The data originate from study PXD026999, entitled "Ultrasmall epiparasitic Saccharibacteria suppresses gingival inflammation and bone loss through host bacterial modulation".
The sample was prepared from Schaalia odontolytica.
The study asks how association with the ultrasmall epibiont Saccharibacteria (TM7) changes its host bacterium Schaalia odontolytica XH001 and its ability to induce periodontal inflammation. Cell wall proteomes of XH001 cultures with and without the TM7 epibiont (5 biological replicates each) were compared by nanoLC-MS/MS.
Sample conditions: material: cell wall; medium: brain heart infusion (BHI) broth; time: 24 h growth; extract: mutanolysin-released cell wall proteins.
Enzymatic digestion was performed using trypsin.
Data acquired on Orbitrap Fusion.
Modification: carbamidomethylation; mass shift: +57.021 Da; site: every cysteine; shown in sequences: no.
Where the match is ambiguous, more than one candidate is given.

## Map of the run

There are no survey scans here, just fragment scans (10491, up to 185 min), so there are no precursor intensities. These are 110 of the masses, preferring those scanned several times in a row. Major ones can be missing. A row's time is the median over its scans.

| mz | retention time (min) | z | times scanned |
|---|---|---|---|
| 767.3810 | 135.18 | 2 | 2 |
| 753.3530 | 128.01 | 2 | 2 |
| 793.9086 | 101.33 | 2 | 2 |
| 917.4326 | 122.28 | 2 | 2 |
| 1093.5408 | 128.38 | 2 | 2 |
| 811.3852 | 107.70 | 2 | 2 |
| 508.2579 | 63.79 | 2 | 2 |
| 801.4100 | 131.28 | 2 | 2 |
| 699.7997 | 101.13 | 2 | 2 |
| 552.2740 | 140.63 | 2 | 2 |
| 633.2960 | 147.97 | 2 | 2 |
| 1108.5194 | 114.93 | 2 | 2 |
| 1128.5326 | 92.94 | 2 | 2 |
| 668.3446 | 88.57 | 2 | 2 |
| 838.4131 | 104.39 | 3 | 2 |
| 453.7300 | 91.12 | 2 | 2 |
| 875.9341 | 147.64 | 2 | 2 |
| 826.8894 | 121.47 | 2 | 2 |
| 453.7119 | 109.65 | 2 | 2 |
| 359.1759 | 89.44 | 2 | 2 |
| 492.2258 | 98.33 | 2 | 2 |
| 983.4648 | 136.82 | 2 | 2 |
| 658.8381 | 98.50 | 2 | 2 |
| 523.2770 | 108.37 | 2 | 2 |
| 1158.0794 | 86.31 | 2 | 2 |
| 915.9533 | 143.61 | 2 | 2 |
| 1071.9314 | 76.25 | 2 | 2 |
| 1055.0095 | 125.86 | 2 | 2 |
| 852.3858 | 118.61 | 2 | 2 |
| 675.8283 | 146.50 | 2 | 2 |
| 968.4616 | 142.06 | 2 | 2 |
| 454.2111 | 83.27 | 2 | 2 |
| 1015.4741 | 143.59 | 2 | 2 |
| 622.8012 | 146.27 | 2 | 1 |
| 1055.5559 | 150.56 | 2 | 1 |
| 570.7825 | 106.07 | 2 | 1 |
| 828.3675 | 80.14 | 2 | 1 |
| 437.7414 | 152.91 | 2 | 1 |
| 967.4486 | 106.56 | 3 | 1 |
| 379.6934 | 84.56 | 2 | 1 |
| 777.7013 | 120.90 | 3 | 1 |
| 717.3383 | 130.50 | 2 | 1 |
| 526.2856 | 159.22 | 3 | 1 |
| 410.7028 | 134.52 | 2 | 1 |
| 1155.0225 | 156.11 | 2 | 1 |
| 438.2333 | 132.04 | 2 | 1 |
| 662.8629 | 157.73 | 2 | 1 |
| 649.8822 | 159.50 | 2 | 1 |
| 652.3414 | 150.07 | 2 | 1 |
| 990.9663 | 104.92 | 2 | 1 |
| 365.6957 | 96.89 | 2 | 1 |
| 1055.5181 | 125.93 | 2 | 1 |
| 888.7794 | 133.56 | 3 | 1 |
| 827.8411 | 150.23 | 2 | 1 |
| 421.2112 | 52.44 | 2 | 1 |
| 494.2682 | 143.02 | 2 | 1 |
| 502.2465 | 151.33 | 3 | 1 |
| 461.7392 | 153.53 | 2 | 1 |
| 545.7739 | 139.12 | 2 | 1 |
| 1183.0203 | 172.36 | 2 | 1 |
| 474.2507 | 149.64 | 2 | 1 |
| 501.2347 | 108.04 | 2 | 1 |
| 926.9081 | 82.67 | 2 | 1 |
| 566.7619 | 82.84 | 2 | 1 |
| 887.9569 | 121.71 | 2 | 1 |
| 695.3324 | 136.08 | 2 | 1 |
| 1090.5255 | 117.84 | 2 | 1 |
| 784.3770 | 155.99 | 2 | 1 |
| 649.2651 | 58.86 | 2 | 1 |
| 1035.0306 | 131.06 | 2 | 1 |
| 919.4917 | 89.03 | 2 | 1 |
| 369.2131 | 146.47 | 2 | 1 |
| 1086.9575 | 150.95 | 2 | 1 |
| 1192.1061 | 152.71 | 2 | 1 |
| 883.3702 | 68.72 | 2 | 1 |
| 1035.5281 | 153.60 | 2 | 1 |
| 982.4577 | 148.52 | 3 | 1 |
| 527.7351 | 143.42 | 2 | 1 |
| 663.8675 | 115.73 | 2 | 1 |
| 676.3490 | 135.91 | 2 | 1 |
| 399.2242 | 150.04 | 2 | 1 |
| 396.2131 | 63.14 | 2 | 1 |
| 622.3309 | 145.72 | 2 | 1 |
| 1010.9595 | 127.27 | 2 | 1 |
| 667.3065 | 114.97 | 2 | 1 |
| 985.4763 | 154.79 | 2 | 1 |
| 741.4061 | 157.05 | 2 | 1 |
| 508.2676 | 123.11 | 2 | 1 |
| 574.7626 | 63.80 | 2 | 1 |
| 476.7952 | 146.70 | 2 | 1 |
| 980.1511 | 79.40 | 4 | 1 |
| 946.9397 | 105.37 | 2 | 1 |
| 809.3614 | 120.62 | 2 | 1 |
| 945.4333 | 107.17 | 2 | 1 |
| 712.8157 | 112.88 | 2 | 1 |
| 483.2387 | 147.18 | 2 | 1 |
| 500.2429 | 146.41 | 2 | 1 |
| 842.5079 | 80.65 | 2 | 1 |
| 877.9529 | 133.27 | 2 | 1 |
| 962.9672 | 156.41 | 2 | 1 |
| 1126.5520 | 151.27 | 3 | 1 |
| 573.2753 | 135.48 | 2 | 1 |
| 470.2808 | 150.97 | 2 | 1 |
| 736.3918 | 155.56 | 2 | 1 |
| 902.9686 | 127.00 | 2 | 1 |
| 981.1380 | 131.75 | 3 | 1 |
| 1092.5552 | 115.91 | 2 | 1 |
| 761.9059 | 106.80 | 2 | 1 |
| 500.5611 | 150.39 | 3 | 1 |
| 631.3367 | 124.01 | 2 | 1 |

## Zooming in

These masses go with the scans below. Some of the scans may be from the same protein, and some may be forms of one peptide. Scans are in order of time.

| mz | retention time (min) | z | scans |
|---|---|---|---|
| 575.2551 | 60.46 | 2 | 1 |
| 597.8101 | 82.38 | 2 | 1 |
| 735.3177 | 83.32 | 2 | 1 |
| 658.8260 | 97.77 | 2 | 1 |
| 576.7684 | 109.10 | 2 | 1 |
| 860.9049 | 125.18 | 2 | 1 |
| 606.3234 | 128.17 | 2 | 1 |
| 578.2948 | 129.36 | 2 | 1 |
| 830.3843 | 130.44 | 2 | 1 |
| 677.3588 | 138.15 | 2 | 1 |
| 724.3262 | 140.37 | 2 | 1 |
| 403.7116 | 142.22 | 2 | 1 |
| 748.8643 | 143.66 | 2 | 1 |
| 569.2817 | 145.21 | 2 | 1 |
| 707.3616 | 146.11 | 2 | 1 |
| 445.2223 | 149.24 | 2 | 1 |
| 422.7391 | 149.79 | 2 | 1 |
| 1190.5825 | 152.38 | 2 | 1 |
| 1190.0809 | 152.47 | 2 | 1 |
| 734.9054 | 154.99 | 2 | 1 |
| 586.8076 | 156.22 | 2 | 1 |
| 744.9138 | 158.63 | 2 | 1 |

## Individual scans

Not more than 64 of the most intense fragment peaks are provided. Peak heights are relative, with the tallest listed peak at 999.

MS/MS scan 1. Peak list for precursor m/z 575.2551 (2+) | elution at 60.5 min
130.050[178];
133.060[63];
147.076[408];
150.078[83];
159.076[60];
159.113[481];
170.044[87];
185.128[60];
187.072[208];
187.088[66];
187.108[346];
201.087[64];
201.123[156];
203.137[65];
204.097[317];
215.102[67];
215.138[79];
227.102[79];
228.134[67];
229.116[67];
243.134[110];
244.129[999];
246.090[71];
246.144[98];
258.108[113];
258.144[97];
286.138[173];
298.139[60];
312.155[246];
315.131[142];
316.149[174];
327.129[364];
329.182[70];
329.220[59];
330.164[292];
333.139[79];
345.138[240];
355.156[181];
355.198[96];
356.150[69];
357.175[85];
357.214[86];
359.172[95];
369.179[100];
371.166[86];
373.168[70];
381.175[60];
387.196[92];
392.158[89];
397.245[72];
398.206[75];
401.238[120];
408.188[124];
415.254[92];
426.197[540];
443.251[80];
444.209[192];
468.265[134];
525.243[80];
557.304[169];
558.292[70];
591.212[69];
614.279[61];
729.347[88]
Assignments:
y1	133.060
y2-17	187.072
b2	201.123
y2	204.097
b3	258.144
y3-18	315.131
y3	333.139
b4-18	355.156
internal-GDAI	357.175
b4	373.168
b5-18	426.197
b5	444.209
Leading candidate: LSGDAIEMEAN (90%)
Protein: a variant or close relative of Nucleotide-binding protein APY09_04605 (APY09_04605, A0A0V8RZW6)

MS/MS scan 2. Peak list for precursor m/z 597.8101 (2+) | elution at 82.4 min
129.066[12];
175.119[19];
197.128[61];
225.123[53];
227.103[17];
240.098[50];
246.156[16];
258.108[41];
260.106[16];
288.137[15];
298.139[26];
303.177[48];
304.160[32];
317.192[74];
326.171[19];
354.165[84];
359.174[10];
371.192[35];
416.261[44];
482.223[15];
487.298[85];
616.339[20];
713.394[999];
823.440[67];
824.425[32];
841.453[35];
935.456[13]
Assignments:
y1	175.119
a2	197.128
b2	225.123
internal-PE	227.103
internal-EQ-18	240.098
y2	246.156
internal-EQ	258.108
internal-PEA	298.139
y3	317.192
a3	326.171
b3	354.165
internal-LEQ	371.192
y4	416.261
b4	482.223
y5	487.298
y6	616.339
y7	713.394
y8-18	823.440
y8-17	824.425
y8	841.453
Leading candidate: (-17.03)-QLEQPEAVAAR (99%)
Protein: Small ribosomal subunit protein uS5 (rpsE, A0A2I1I1L9)

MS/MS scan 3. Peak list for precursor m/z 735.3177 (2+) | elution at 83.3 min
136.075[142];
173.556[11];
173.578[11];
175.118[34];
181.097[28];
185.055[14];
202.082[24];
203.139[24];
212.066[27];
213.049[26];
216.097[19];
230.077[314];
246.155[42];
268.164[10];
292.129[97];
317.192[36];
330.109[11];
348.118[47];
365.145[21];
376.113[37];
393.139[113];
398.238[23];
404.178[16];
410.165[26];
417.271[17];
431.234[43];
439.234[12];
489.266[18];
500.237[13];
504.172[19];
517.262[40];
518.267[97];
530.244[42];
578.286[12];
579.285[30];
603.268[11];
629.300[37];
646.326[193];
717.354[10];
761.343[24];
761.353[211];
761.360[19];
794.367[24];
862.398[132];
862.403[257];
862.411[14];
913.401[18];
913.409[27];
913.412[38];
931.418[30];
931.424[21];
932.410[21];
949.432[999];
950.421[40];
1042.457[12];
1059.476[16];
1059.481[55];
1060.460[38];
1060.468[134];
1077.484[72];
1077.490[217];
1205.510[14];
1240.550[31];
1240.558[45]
Assignments:
imm. Y	136.075
y1	175.118
a2	202.082
b2-18	212.066
b2-17	213.049
internal-QS	216.097
b2	230.077
y2	246.155
internal-YQ	292.129
y3	317.192
a3	365.145
b3-17	376.113
b3	393.139
y4	431.234
b4-17	504.172
y5	518.267
y10-18^2	530.244
y6-17	629.300
y6	646.326
y7	761.353
y8	862.403
y9-18	931.424
y9-17	932.410
y9	949.432
y10-18	1059.481
y10-17	1060.468
y10	1077.490
y11	1240.558
Leading candidate: DNYQSTDQSNAAR (99%)
Protein: ESAT-6-like protein (APY09_04235, A0A0V8RZQ1)

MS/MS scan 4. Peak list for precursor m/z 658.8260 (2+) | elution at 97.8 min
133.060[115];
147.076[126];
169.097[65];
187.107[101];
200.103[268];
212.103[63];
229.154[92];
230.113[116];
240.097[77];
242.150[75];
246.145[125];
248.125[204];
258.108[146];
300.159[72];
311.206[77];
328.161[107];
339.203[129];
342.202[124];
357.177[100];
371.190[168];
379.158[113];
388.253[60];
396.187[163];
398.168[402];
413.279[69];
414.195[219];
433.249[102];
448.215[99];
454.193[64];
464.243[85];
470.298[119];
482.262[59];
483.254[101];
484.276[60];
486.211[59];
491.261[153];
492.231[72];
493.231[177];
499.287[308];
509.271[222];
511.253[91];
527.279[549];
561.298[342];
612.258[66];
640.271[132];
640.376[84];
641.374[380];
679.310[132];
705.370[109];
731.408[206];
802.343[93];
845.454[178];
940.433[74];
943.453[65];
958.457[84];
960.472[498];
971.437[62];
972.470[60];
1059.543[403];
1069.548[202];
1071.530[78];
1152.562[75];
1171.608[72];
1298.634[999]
Assignments:
a2	230.113
b2-18	240.097
b2	258.108
b3	357.177
b4-18	454.193
y5	561.298
y7	731.408
y8	845.454
y9-17	943.453
y9	960.472
y10	1059.543
Leading candidate: QEVDNAVNQTAK (85%)
Protein: Nucleotide-binding protein APY09_04605 (APY09_04605, A0A0V8RZW6)

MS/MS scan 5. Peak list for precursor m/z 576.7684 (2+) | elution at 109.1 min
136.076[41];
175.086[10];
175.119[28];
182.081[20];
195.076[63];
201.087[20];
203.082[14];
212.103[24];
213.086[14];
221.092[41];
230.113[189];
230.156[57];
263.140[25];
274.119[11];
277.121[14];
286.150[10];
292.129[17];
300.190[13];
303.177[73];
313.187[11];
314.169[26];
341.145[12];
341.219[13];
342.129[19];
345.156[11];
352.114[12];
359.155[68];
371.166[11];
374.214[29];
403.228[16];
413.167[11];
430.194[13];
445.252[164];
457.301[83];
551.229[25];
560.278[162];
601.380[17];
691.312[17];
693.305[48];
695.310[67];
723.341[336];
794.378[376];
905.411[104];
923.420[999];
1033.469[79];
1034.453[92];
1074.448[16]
Assignments:
imm. Y	136.076
y1	175.119
internal-EA	201.087
b2-18	212.103
b2-17	213.086
b2	230.113
y2-17	286.150
y2	303.177
b3-18	341.145
b3-17	342.129
b3	359.155
y3	374.214
b4-17	413.167
b4	430.194
y4	445.252
y5	560.278
y6	723.341
y7	794.378
y8-18	905.411
y8	923.420
y9-18	1033.469
y9-17	1034.453
Leading candidate: TQEAYDAAQR (99%)
Protein: ESAT-6-like protein (APY09_04235, A0A0V8RZQ1)

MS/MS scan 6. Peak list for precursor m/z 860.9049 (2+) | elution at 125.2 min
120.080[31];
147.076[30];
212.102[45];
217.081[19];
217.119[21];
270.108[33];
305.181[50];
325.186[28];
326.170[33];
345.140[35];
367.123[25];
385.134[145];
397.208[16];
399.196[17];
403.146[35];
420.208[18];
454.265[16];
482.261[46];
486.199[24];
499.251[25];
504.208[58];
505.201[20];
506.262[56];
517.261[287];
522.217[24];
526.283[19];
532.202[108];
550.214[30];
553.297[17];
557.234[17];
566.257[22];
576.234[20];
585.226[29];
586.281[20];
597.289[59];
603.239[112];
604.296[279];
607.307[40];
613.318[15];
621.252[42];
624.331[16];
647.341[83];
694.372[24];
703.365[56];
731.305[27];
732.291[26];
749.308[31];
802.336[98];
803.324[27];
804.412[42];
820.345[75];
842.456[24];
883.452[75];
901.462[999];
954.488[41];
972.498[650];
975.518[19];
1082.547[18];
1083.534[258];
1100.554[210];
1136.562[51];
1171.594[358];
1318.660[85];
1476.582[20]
Assignments:
imm. F	120.080
internal-TD	217.081
b3-18	270.108
y3	305.181
b4-18	385.134
b4	403.146
y4	420.208
internal-PTVSP	482.261
y5-18	499.251
y5	517.261
a5	522.217
b5-18	532.202
b5	550.214
y6-18	586.281
internal-PTVSPD	597.289
b6-18	603.239
y6	604.296
b6	621.252
y7	703.365
b7-18	731.305
b7	749.308
b8-18	802.336
b8-17	803.324
y8	804.412
b8	820.345
y9-18	883.452
y9	901.462
y10-18	954.488
y10	972.498
y11-18	1082.547
y11-17	1083.534
y11	1100.554
y12	1171.594
y13	1318.660
Leading candidate: EGTDFAQAPTVSPDGTK (99%)
Protein: Prolyl oligopeptidase family serine peptidase (FOC40_05445, A0A857AA30)

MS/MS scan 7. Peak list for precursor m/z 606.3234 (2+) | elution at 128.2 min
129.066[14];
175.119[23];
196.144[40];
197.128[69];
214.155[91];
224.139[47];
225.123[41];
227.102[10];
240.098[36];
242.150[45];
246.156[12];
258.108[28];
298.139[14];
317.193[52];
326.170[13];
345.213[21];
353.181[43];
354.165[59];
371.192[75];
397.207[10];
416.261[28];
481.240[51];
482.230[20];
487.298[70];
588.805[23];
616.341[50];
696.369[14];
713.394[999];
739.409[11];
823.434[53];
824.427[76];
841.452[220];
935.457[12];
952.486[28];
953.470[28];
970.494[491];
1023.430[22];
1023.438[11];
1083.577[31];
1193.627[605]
Against scan 2, this peptide measures about 17.03 Da heavier. The peaks in common include scan 2's y1, y2, y3, y4, y5, y6, y7 and y8. Moved by the same mass: that scan's b2 to 242.150, b3 to 371.192.
Assignments:
y1	175.119
a2	214.155
b2-18	224.139
b2-17	225.123
internal-PE	227.102
internal-EQ-18	240.098
b2	242.150
y2	246.156
internal-EQ	258.108
internal-PEA	298.139
y3	317.193
b3-18	353.181
b3-17	354.165
b3	371.192
internal-PEAV	397.207
y4	416.261
b4-18	481.240
y5	487.298
y6	616.341
y7-17	696.369
y7	713.394
y8-18	823.434
y8-17	824.427
y8	841.452
y9-18	952.486
y9-17	953.470
y9	970.494
y10	1083.577
Leading candidate: QLEQPEAVAAR (99%)
Protein: Small ribosomal subunit protein uS5 (rpsE, A0A2I1I1L9)

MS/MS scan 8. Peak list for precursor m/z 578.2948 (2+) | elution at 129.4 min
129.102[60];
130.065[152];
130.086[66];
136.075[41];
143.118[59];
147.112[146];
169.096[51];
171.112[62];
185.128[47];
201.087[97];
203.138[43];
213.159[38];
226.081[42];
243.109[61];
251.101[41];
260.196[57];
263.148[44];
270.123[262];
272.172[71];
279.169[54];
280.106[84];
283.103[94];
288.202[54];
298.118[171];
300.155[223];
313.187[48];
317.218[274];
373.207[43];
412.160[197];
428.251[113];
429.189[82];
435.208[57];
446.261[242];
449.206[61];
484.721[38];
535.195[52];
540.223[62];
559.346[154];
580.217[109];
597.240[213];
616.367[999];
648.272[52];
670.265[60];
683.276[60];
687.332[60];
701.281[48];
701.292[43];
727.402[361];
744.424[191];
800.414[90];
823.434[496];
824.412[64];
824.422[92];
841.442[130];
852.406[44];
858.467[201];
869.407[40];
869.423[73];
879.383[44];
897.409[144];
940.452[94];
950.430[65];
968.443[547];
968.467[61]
Assignments:
y1-18	129.102
y1-17	130.086
internal-GL-28	143.118
y1	147.112
internal-GL	171.112
internal-NQ	243.109
y2	260.196
a2	270.123
b2-18	280.106
b2	298.118
internal-GLE	300.155
y3	317.218
b3	412.160
y4-18	428.251
internal-WNQ	429.189
y4	446.261
b4	540.223
y5	559.346
b5-17	580.217
b5	597.240
y6	616.367
y7-17	727.402
y7	744.424
y8-17	841.442
y8	858.467
Leading candidate: (-17.03)-QWNQGLEGLK (99%)
Protein: ESAT-6-like protein (APY09_04235, A0A0V8RZQ1)

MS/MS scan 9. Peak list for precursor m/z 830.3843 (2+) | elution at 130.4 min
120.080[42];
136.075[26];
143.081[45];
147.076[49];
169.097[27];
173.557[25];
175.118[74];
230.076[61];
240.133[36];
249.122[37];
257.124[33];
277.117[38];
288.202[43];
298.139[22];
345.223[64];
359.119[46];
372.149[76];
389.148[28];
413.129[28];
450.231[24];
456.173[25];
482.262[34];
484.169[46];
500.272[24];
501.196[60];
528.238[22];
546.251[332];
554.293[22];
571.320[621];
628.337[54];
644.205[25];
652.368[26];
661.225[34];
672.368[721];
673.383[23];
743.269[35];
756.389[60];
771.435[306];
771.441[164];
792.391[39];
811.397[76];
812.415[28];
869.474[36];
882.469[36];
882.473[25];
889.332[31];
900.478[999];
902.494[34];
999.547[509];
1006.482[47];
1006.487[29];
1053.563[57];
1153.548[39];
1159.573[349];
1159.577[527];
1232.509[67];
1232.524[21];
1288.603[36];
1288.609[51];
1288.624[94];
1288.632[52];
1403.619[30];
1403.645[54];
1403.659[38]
Assignments:
b2	143.081
y1	175.118
internal-ND	230.076
b3	257.124
internal-PEA	298.139
y3	345.223
internal-NDE	359.119
b4	372.149
internal-ECV	389.148
b5-17	484.169
y9^2	500.272
b5	501.196
y5-17	554.293
y5	571.320
b6	661.225
y6	672.368
b7-17	743.269
y7	771.435
y8-18	882.469
b8	889.332
y8	900.478
y9	999.547
y10	1159.577
y11	1288.624
y12	1403.645
Leading candidate: AANDECVEVTPEAVR (99%)
Protein: Large ribosomal subunit assembly factor BipA (bipA, A0A0V8RXR6)

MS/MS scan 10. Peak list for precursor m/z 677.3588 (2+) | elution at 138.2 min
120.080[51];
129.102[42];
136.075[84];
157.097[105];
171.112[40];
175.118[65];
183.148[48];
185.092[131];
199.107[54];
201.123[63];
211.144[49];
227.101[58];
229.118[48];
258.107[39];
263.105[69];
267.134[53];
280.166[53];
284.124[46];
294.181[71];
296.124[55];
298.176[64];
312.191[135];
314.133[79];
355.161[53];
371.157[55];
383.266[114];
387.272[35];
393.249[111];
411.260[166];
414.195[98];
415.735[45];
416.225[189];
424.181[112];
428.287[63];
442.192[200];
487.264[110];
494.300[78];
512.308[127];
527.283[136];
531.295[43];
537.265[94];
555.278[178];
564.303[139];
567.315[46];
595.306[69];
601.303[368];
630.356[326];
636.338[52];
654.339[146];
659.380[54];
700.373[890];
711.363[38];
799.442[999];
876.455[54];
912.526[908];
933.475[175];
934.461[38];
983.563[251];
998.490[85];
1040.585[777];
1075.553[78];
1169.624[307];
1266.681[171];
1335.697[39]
Assignments:
a2	157.097
y1	175.118
b2	185.092
internal-PE-28	199.107
internal-PE	227.101
internal-EGA	258.107
internal-PEG	284.124
b3-18	296.124
b3	314.133
internal-PEGA	355.161
b4	371.157
internal-ALVV	383.266
a5	414.195
y4	416.225
b5-18	424.181
b5	442.192
y5	487.264
a6	527.283
b6-18	537.265
b6	555.278
internal-PEGALV	567.315
y6	601.303
b7-18	636.338
b7	654.339
y7	700.373
y8	799.442
y9	912.526
y10	983.563
y11	1040.585
b12-17	1075.553
y12	1169.624
y13	1266.681
Leading candidate: SPEGALVVNAPGSR (99%)
Protein: MogA/MoaB family molybdenum cofactor biosynthesis protein (FOC40_00200, A0A857A8Q3)

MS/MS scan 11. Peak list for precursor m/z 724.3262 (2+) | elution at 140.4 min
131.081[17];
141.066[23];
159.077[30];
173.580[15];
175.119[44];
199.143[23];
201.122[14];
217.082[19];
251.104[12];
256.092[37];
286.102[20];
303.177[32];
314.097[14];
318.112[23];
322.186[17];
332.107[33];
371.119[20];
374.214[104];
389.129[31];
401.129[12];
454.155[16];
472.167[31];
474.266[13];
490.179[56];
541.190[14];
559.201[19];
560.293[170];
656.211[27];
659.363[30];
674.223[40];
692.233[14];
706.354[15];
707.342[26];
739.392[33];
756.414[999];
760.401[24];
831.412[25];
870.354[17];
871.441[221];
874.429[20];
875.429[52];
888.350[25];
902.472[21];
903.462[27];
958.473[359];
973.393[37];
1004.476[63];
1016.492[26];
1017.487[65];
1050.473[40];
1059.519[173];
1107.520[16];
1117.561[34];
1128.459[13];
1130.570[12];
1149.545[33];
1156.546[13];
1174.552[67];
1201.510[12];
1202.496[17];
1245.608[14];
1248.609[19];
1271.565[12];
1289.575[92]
Assignments:
a2	131.081
b2-18	141.066
b2	159.077
y1	175.119
internal-TD	217.082
b3-18	256.092
y2	303.177
internal-TDD-18	314.097
internal-TDD	332.107
b4-18	371.119
y3	374.214
b4	389.129
b5-18	472.167
b5	490.179
b6-18	559.201
y4	560.293
y5	659.363
b7-18	674.223
b7	692.233
y6-17	739.392
y6	756.414
b9-18	870.354
y7	871.441
b9	888.350
y8	958.473
y9	1059.519
y10-18	1156.546
y10	1174.552
y11-18	1271.565
y11	1289.575
Leading candidate: GTDDTSDPVWAQR (99%)
Protein: Prolyl oligopeptidase family serine peptidase (FOC40_05445, A0A857AA30)

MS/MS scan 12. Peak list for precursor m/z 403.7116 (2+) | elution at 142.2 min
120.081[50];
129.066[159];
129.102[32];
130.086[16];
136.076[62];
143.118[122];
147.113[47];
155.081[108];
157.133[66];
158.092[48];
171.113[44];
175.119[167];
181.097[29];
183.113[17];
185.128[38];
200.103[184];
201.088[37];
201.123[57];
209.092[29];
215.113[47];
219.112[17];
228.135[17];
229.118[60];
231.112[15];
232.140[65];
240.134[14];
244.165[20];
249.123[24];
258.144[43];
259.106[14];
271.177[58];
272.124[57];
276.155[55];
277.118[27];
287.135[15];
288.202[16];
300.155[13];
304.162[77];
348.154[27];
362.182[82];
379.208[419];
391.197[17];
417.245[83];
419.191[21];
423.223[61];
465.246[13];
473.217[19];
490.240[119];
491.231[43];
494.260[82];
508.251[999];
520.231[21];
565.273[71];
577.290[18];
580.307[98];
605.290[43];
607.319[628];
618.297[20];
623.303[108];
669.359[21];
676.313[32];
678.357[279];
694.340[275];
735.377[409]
Assignments:
imm. F	120.081
b2	129.066
internal-AV-28	143.118
y1-17	158.092
internal-AV	171.113
y1	175.119
b3	200.103
internal-VE-28	201.123
y2-17	215.113
internal-GAV	228.135
internal-VE	229.118
y2	232.140
internal-EF-28	249.123
internal-EF-18	259.106
internal-EF	277.118
internal-AVE	300.155
y5^2	304.162
y3-17	362.182
y3	379.208
y4-18	490.240
y4	508.251
y5	607.319
y6	678.357
y7	735.377
Leading candidate: AGAVEFGR (99%)
Protein: Large ribosomal subunit protein bL27 (rpmA, A0A0V8RR43)

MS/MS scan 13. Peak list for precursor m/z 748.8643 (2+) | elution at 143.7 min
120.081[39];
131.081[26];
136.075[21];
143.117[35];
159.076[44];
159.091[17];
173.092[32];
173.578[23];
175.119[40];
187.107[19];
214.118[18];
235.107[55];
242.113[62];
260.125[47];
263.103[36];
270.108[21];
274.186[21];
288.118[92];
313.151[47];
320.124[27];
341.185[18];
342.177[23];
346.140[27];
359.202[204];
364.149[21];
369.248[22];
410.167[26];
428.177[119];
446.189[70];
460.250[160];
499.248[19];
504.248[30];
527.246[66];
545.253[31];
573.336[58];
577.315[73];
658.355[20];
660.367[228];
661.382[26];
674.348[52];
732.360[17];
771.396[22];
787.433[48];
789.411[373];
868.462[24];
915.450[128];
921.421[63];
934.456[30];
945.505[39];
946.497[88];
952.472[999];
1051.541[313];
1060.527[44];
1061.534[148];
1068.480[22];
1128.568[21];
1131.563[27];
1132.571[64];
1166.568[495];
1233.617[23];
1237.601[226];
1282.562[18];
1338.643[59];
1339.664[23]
Assignments:
a2	131.081
imm. Y	136.075
b2	159.076
internal-AT	173.092
y1	175.119
b3-18	242.113
b3	260.125
internal-TAD-18	270.108
internal-TAD	288.118
b4-18	313.151
y3-17	342.177
y3	359.202
b5-18	428.177
b5	446.189
y4	460.250
b6-18	527.246
b6	545.253
y5	573.336
y6	660.367
y7-18	771.396
y7	789.411
y8-18	934.456
y8	952.472
y9	1051.541
y10	1166.568
y11	1237.601
y12	1338.643
Leading candidate: SATADVYESLTPSR (99%)
Protein: Large ribosomal subunit assembly factor BipA (bipA, A0A0V8RXR6)

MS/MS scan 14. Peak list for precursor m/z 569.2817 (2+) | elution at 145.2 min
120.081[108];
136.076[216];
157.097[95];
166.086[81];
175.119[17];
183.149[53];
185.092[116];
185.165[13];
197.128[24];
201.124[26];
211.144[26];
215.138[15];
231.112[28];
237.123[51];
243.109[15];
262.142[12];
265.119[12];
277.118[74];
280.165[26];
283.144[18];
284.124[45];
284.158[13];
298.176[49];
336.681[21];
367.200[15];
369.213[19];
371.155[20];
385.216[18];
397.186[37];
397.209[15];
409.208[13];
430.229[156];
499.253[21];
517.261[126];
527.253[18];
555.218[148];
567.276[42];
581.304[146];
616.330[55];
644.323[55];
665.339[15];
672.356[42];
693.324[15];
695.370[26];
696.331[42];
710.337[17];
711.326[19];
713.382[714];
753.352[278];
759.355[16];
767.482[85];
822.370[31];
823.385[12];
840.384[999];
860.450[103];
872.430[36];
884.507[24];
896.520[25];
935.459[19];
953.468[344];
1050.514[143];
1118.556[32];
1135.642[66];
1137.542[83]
Assignments:
imm. F	120.081
a2	157.097
y1	175.119
internal-PI-28	183.149
b2	185.092
internal-IS	201.124
internal-PI	211.144
b3-18	280.165
b3	298.176
b4-18	367.200
y5	581.304
y6	696.331
y7	753.352
y8-18	822.370
y8	840.384
y9-18	935.459
y9	953.468
y10	1050.514
Leading candidate: SPISGDSFTAR (99%)
Protein: Prolyl oligopeptidase family serine peptidase (FOC40_05445, A0A857AA30)

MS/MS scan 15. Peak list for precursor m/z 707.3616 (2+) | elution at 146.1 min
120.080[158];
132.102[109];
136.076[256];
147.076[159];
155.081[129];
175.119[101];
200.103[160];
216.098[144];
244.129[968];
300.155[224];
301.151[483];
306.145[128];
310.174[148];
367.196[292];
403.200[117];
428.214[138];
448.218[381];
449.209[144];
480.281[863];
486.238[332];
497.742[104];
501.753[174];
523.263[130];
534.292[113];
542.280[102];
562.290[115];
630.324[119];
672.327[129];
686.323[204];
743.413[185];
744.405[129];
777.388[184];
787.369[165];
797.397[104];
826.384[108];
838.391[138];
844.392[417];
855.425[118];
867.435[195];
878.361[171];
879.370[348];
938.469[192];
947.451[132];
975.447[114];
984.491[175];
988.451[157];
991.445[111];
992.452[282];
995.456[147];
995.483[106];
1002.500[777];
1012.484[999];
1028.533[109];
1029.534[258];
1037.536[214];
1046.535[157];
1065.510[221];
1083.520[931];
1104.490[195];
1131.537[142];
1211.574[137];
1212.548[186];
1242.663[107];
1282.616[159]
Assignments:
y1	132.102
imm. Y	136.076
b2	216.098
b10-18^2	497.742
b5	523.263
b6	686.323
b7	787.369
b8-18	826.384
b8	844.392
a10	984.491
b10-17	995.456
b10	1012.484
b11-18	1065.510
b11	1083.520
b12	1211.574
b13	1282.616
Leading candidate: NTAVHYTGPAAQAL (99%)
Protein: Large ribosomal subunit assembly factor BipA (bipA, A0A0V8RXR6)

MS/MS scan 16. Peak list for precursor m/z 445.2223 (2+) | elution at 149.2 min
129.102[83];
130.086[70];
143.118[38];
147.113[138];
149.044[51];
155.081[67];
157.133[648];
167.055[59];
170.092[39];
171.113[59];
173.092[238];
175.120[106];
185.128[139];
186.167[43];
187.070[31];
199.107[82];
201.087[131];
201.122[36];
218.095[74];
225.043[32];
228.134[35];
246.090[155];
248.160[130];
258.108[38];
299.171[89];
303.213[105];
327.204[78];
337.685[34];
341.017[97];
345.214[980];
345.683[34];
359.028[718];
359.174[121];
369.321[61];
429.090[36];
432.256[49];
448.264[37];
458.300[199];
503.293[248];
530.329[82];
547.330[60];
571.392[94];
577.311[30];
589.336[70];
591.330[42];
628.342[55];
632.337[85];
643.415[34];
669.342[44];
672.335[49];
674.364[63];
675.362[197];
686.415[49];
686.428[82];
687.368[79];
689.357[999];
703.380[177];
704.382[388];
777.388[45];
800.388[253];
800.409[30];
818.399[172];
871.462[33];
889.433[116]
Assignments:
a2	173.092
y1	175.120
b2	201.087
b3	258.108
y2	303.213
y3	432.256
y4	503.293
y5	632.337
y6-17	672.335
y6	689.357
y7-18	800.388
y7	818.399
prec	889.433
Leading candidate: AEGEAEKR (99%)
Protein: Small ribosomal subunit protein uS5 (rpsE, A0A2I1I1L9)

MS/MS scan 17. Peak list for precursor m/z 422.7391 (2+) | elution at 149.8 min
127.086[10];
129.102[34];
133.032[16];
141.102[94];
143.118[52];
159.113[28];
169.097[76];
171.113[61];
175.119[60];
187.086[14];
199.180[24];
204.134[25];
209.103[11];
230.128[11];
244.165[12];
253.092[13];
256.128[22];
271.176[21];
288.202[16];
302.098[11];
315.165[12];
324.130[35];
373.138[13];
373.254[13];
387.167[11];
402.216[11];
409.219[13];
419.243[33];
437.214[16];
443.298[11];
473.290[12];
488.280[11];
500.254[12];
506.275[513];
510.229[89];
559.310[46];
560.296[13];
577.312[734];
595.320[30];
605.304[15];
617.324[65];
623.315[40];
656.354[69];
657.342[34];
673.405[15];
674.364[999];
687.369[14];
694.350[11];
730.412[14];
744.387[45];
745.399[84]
Assignments:
internal-AP-28	141.102
a2	143.118
internal-AP	169.097
b2	171.113
y1	175.119
internal-PAS	256.128
y2-17	271.176
y2	288.202
internal-PASM	387.167
y3-17	402.216
y3	419.243
internal-PASML	500.254
y4	506.275
y5	577.312
y6-18	656.354
y6-17	657.342
y6	674.364
y7	745.399
Leading candidate: VAPASMLR (98%)
Protein: Small ribosomal subunit protein uS5 (rpsE, A0A2I1I1L9)

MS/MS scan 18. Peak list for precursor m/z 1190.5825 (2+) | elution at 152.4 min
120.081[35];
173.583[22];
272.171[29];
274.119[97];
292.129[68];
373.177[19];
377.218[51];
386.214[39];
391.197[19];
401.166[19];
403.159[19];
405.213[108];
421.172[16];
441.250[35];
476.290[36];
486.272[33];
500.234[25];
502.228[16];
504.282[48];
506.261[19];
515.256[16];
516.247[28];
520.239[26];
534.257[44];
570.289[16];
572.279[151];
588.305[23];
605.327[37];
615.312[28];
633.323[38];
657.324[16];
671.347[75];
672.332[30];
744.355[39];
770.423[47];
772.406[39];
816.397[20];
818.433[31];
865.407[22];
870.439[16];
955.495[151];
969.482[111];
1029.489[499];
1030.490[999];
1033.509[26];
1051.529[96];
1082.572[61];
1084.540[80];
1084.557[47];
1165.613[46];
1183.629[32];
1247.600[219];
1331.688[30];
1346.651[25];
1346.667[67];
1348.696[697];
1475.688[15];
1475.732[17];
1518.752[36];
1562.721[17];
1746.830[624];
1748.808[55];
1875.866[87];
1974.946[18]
Assignments:
imm. F	120.081
y2	272.171
b3-18	274.119
b3	292.129
a4	377.218
y3	386.214
internal-EPSS	401.166
b4	405.213
a5	476.290
b5-18	486.272
internal-PSSEV	500.234
b5	504.282
y4	515.256
y5	572.279
a6	605.327
b6-18	615.312
b6	633.323
y6	671.347
y7	770.423
y16-17^2	865.407
y9	955.495
y10	1084.540
y11	1247.600
y12	1346.667
y16	1746.830
y17	1875.866
y18	1974.946
Leading candidate: GSFIVEPSSEVYEGQVVGENPR with an M+1 precursor (99%)
Protein: Large ribosomal subunit assembly factor BipA (bipA, A0A0V8RXR6)

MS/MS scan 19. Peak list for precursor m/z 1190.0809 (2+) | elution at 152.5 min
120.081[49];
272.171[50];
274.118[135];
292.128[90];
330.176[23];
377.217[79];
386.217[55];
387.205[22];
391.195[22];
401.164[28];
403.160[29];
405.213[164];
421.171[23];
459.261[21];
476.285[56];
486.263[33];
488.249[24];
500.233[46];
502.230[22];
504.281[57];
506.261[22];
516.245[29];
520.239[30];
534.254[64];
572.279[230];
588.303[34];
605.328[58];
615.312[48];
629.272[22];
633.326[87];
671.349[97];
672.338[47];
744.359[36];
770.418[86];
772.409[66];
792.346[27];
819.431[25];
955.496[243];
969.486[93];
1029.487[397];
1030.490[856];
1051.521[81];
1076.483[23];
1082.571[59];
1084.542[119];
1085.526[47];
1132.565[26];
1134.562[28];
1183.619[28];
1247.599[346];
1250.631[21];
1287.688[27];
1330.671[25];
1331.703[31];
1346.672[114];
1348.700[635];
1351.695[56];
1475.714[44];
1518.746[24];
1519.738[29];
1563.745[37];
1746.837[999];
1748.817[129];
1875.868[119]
Assignments:
imm. F	120.081
y2	272.171
b3-18	274.118
b3	292.128
a4	377.217
y3	386.217
b4-18	387.205
internal-EPSS	401.164
b4	405.213
a5	476.285
internal-PSSEV	500.233
b5	504.281
y5	572.279
a6	605.328
b6-18	615.312
b6	633.326
y6	671.349
y7	770.418
y9	955.496
y10	1084.542
b11	1132.565
y11	1247.599
y12	1346.672
y13	1475.714
y16	1746.837
y17	1875.868
Leading candidate: GSFIVEPSSEVYEGQVVGENPR (99%)
Protein: Large ribosomal subunit assembly factor BipA (bipA, A0A0V8RXR6)

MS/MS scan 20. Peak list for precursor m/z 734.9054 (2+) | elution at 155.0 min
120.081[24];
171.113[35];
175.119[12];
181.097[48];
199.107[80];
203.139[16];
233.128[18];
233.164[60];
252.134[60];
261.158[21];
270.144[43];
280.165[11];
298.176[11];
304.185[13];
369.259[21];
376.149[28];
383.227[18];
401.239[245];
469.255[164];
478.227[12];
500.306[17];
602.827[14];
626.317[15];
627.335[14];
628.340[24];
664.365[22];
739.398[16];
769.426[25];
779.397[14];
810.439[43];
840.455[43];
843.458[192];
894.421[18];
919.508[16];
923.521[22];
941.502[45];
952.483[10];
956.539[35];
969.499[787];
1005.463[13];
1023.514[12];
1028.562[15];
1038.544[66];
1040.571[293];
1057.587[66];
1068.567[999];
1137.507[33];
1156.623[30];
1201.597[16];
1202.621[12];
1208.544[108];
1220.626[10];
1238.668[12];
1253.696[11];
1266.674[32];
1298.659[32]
Assignments:
internal-PT-28	171.113
internal-PT-18	181.097
internal-PT	199.107
y2	203.139
internal-PTA-18	252.134
internal-PTA	270.144
internal-VPT-18	280.165
internal-VPT	298.176
y3	304.185
b3	369.259
y4-18	383.227
y4	401.239
y5	500.306
b7	769.426
b8	840.455
a9	941.502
b9	969.499
a10	1040.571
b10	1068.567
a12	1238.668
b12	1266.674
Leading candidate: VLRPSSEAEVPTAL (99%)
Protein: Prolyl oligopeptidase family serine peptidase (FOC40_05445, A0A857AA30)

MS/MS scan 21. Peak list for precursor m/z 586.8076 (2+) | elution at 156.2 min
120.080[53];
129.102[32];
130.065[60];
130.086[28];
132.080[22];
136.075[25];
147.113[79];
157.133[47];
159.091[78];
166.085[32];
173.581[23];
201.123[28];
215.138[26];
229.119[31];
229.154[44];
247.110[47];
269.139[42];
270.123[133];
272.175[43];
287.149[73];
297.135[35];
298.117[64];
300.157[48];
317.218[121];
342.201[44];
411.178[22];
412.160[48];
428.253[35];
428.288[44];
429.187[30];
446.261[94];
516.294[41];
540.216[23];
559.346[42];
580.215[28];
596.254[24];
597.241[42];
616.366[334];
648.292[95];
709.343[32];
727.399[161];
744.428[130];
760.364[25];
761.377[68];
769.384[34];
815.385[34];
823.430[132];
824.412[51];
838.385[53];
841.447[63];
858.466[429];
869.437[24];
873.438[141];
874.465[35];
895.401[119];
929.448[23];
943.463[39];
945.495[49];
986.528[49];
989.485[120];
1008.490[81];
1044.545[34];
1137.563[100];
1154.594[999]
Relative to scan 8, the neutral mass is about 17.03 Da heavier. Recurring here: that scan's y1, y3, y4, y5, y6, y7 and y8. Shifted by that mass: that scan's b3 to 429.187.
Assignments:
y1-18	129.102
y1-17	130.086
y1	147.113
imm. W	159.091
a2	287.149
b2-18	297.135
b2-17	298.117
internal-GLE	300.157
y3	317.218
b3-18	411.178
b3-17	412.160
y4-18	428.253
b3	429.187
y4	446.261
b4-17	540.216
y5	559.346
b5-18	596.254
b5-17	597.241
y6	616.366
b6-18	709.343
y7-17	727.399
y7	744.428
b7-18	838.385
y8-17	841.447
y8	858.466
b8-18	895.401
b9-18	1008.490
y9	1044.545
Leading candidate: QWNQGLEGLK (99%)
Protein: ESAT-6-like protein (APY09_04235, A0A0V8RZQ1)

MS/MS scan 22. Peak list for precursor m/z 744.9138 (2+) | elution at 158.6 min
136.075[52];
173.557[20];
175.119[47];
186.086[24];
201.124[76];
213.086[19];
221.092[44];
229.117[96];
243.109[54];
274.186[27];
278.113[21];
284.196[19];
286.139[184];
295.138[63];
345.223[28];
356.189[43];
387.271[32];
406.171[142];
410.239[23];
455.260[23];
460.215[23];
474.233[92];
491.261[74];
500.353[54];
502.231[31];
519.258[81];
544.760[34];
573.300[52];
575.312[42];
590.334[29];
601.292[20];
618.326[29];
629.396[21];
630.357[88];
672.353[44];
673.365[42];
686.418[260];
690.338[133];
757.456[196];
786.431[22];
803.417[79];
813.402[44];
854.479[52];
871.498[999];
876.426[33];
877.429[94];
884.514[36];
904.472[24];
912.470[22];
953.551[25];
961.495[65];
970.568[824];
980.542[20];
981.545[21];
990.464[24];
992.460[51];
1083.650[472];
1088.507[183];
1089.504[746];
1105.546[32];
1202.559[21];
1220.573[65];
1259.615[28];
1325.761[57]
Assignments:
imm. Y	136.075
y1	175.119
internal-GQ	186.086
b2	221.092
internal-GGQ	243.109
y2	274.186
b3	278.113
y3	387.271
b4	406.171
internal-QLVN	455.260
a5	491.261
y4	500.353
b5-17	502.231
b5	519.258
b6-17	601.292
b6	618.326
y5	629.396
y6	686.418
y7	757.456
y8-17	854.479
y8	871.498
y9	970.568
y10	1083.650
y13	1325.761
Leading candidate: YGGQLVNAGEILVR (85%) or YGGQLVNAGEIIVR (10%)
The sequence fits with Ile and with Leu.
Protein: Large ribosomal subunit protein bL27 (rpmA, A0A0V8RR43)

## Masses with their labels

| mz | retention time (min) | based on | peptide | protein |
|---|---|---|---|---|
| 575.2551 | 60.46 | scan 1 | LSGDAIEMEAN | a variant or close relative of Nucleotide-binding protein APY09_04605 (A0A0V8RZW6) |
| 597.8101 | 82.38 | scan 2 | (-17.03)-QLEQPEAVAAR | rpsE |
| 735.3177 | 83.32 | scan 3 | DNYQSTDQSNAAR | ESAT-6-like protein (A0A0V8RZQ1) |
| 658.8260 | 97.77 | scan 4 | QEVDNAVNQTAK | Nucleotide-binding protein APY09_04605 (A0A0V8RZW6) |
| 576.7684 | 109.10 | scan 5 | TQEAYDAAQR | ESAT-6-like protein (A0A0V8RZQ1) |
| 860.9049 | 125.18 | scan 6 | EGTDFAQAPTVSPDGTK | Prolyl oligopeptidase family serine peptidase (A0A857AA30) |
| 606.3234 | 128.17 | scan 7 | QLEQPEAVAAR | rpsE |
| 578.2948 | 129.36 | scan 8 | (-17.03)-QWNQGLEGLK | ESAT-6-like protein (A0A0V8RZQ1) |
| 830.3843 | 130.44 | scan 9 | AANDECVEVTPEAVR | bipA |
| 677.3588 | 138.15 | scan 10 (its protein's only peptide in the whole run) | SPEGALVVNAPGSR | MogA/MoaB family molybdenum cofactor biosynthesis protein (A0A857A8Q3) (rests on one peptide) |
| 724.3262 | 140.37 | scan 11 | GTDDTSDPVWAQR | Prolyl oligopeptidase family serine peptidase (A0A857AA30) |
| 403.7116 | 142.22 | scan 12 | AGAVEFGR | rpmA |
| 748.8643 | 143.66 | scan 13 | SATADVYESLTPSR | bipA |
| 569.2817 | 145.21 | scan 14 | SPISGDSFTAR | Prolyl oligopeptidase family serine peptidase (A0A857AA30) |
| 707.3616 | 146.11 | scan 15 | NTAVHYTGPAAQAL | bipA |
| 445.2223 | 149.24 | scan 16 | AEGEAEKR | rpsE |
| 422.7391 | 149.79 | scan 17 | VAPASMLR | rpsE |
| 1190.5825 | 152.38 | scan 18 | GSFIVEPSSEVYEGQVVGENPR with an M+1 precursor | bipA |
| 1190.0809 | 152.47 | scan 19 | GSFIVEPSSEVYEGQVVGENPR | bipA |
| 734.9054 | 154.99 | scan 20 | VLRPSSEAEVPTAL | Prolyl oligopeptidase family serine peptidase (A0A857AA30) |
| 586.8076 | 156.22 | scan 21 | QWNQGLEGLK | ESAT-6-like protein (A0A0V8RZQ1) |
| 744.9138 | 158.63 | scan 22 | YGGQLVNAGEILVR | rpmA |

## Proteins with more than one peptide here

- Scans 1 and 4: 2 peptides of Nucleotide-binding protein APY09_04605 (APY09_04605, A0A0V8RZW6) or of its close relatives.
- Scans 2, 7, 16 and 17: 3 peptides of Small ribosomal subunit protein uS5 (rpsE, A0A2I1I1L9). These scans cover residues 177-187, 195-202 and 205-212 of its 229 residues.
- Scans 3, 5, 8 and 21: 3 peptides of ESAT-6-like protein (APY09_04235, A0A0V8RZQ1). These scans cover residues 46-65 and 80-92 of its 93 residues.
- Scans 6, 11, 14 and 20: 4 peptides of Prolyl oligopeptidase family serine peptidase (FOC40_05445, A0A857AA30). These scans cover residues 13-23, 178-194, 378-391 and 563-575 of its 666 residues.
- Scans 9, 13, 15, 18 and 19: 4 peptides of Large ribosomal subunit assembly factor BipA (bipA, A0A0V8RXR6). These scans cover residues 65-78, 538-559, 578-591 and 602-616 of its 639 residues.
- Scans 12 and 22: 2 peptides of Large ribosomal subunit protein bL27 (rpmA, A0A0V8RR43). These scans cover residues 26-39 and 64-71 of its 85 residues.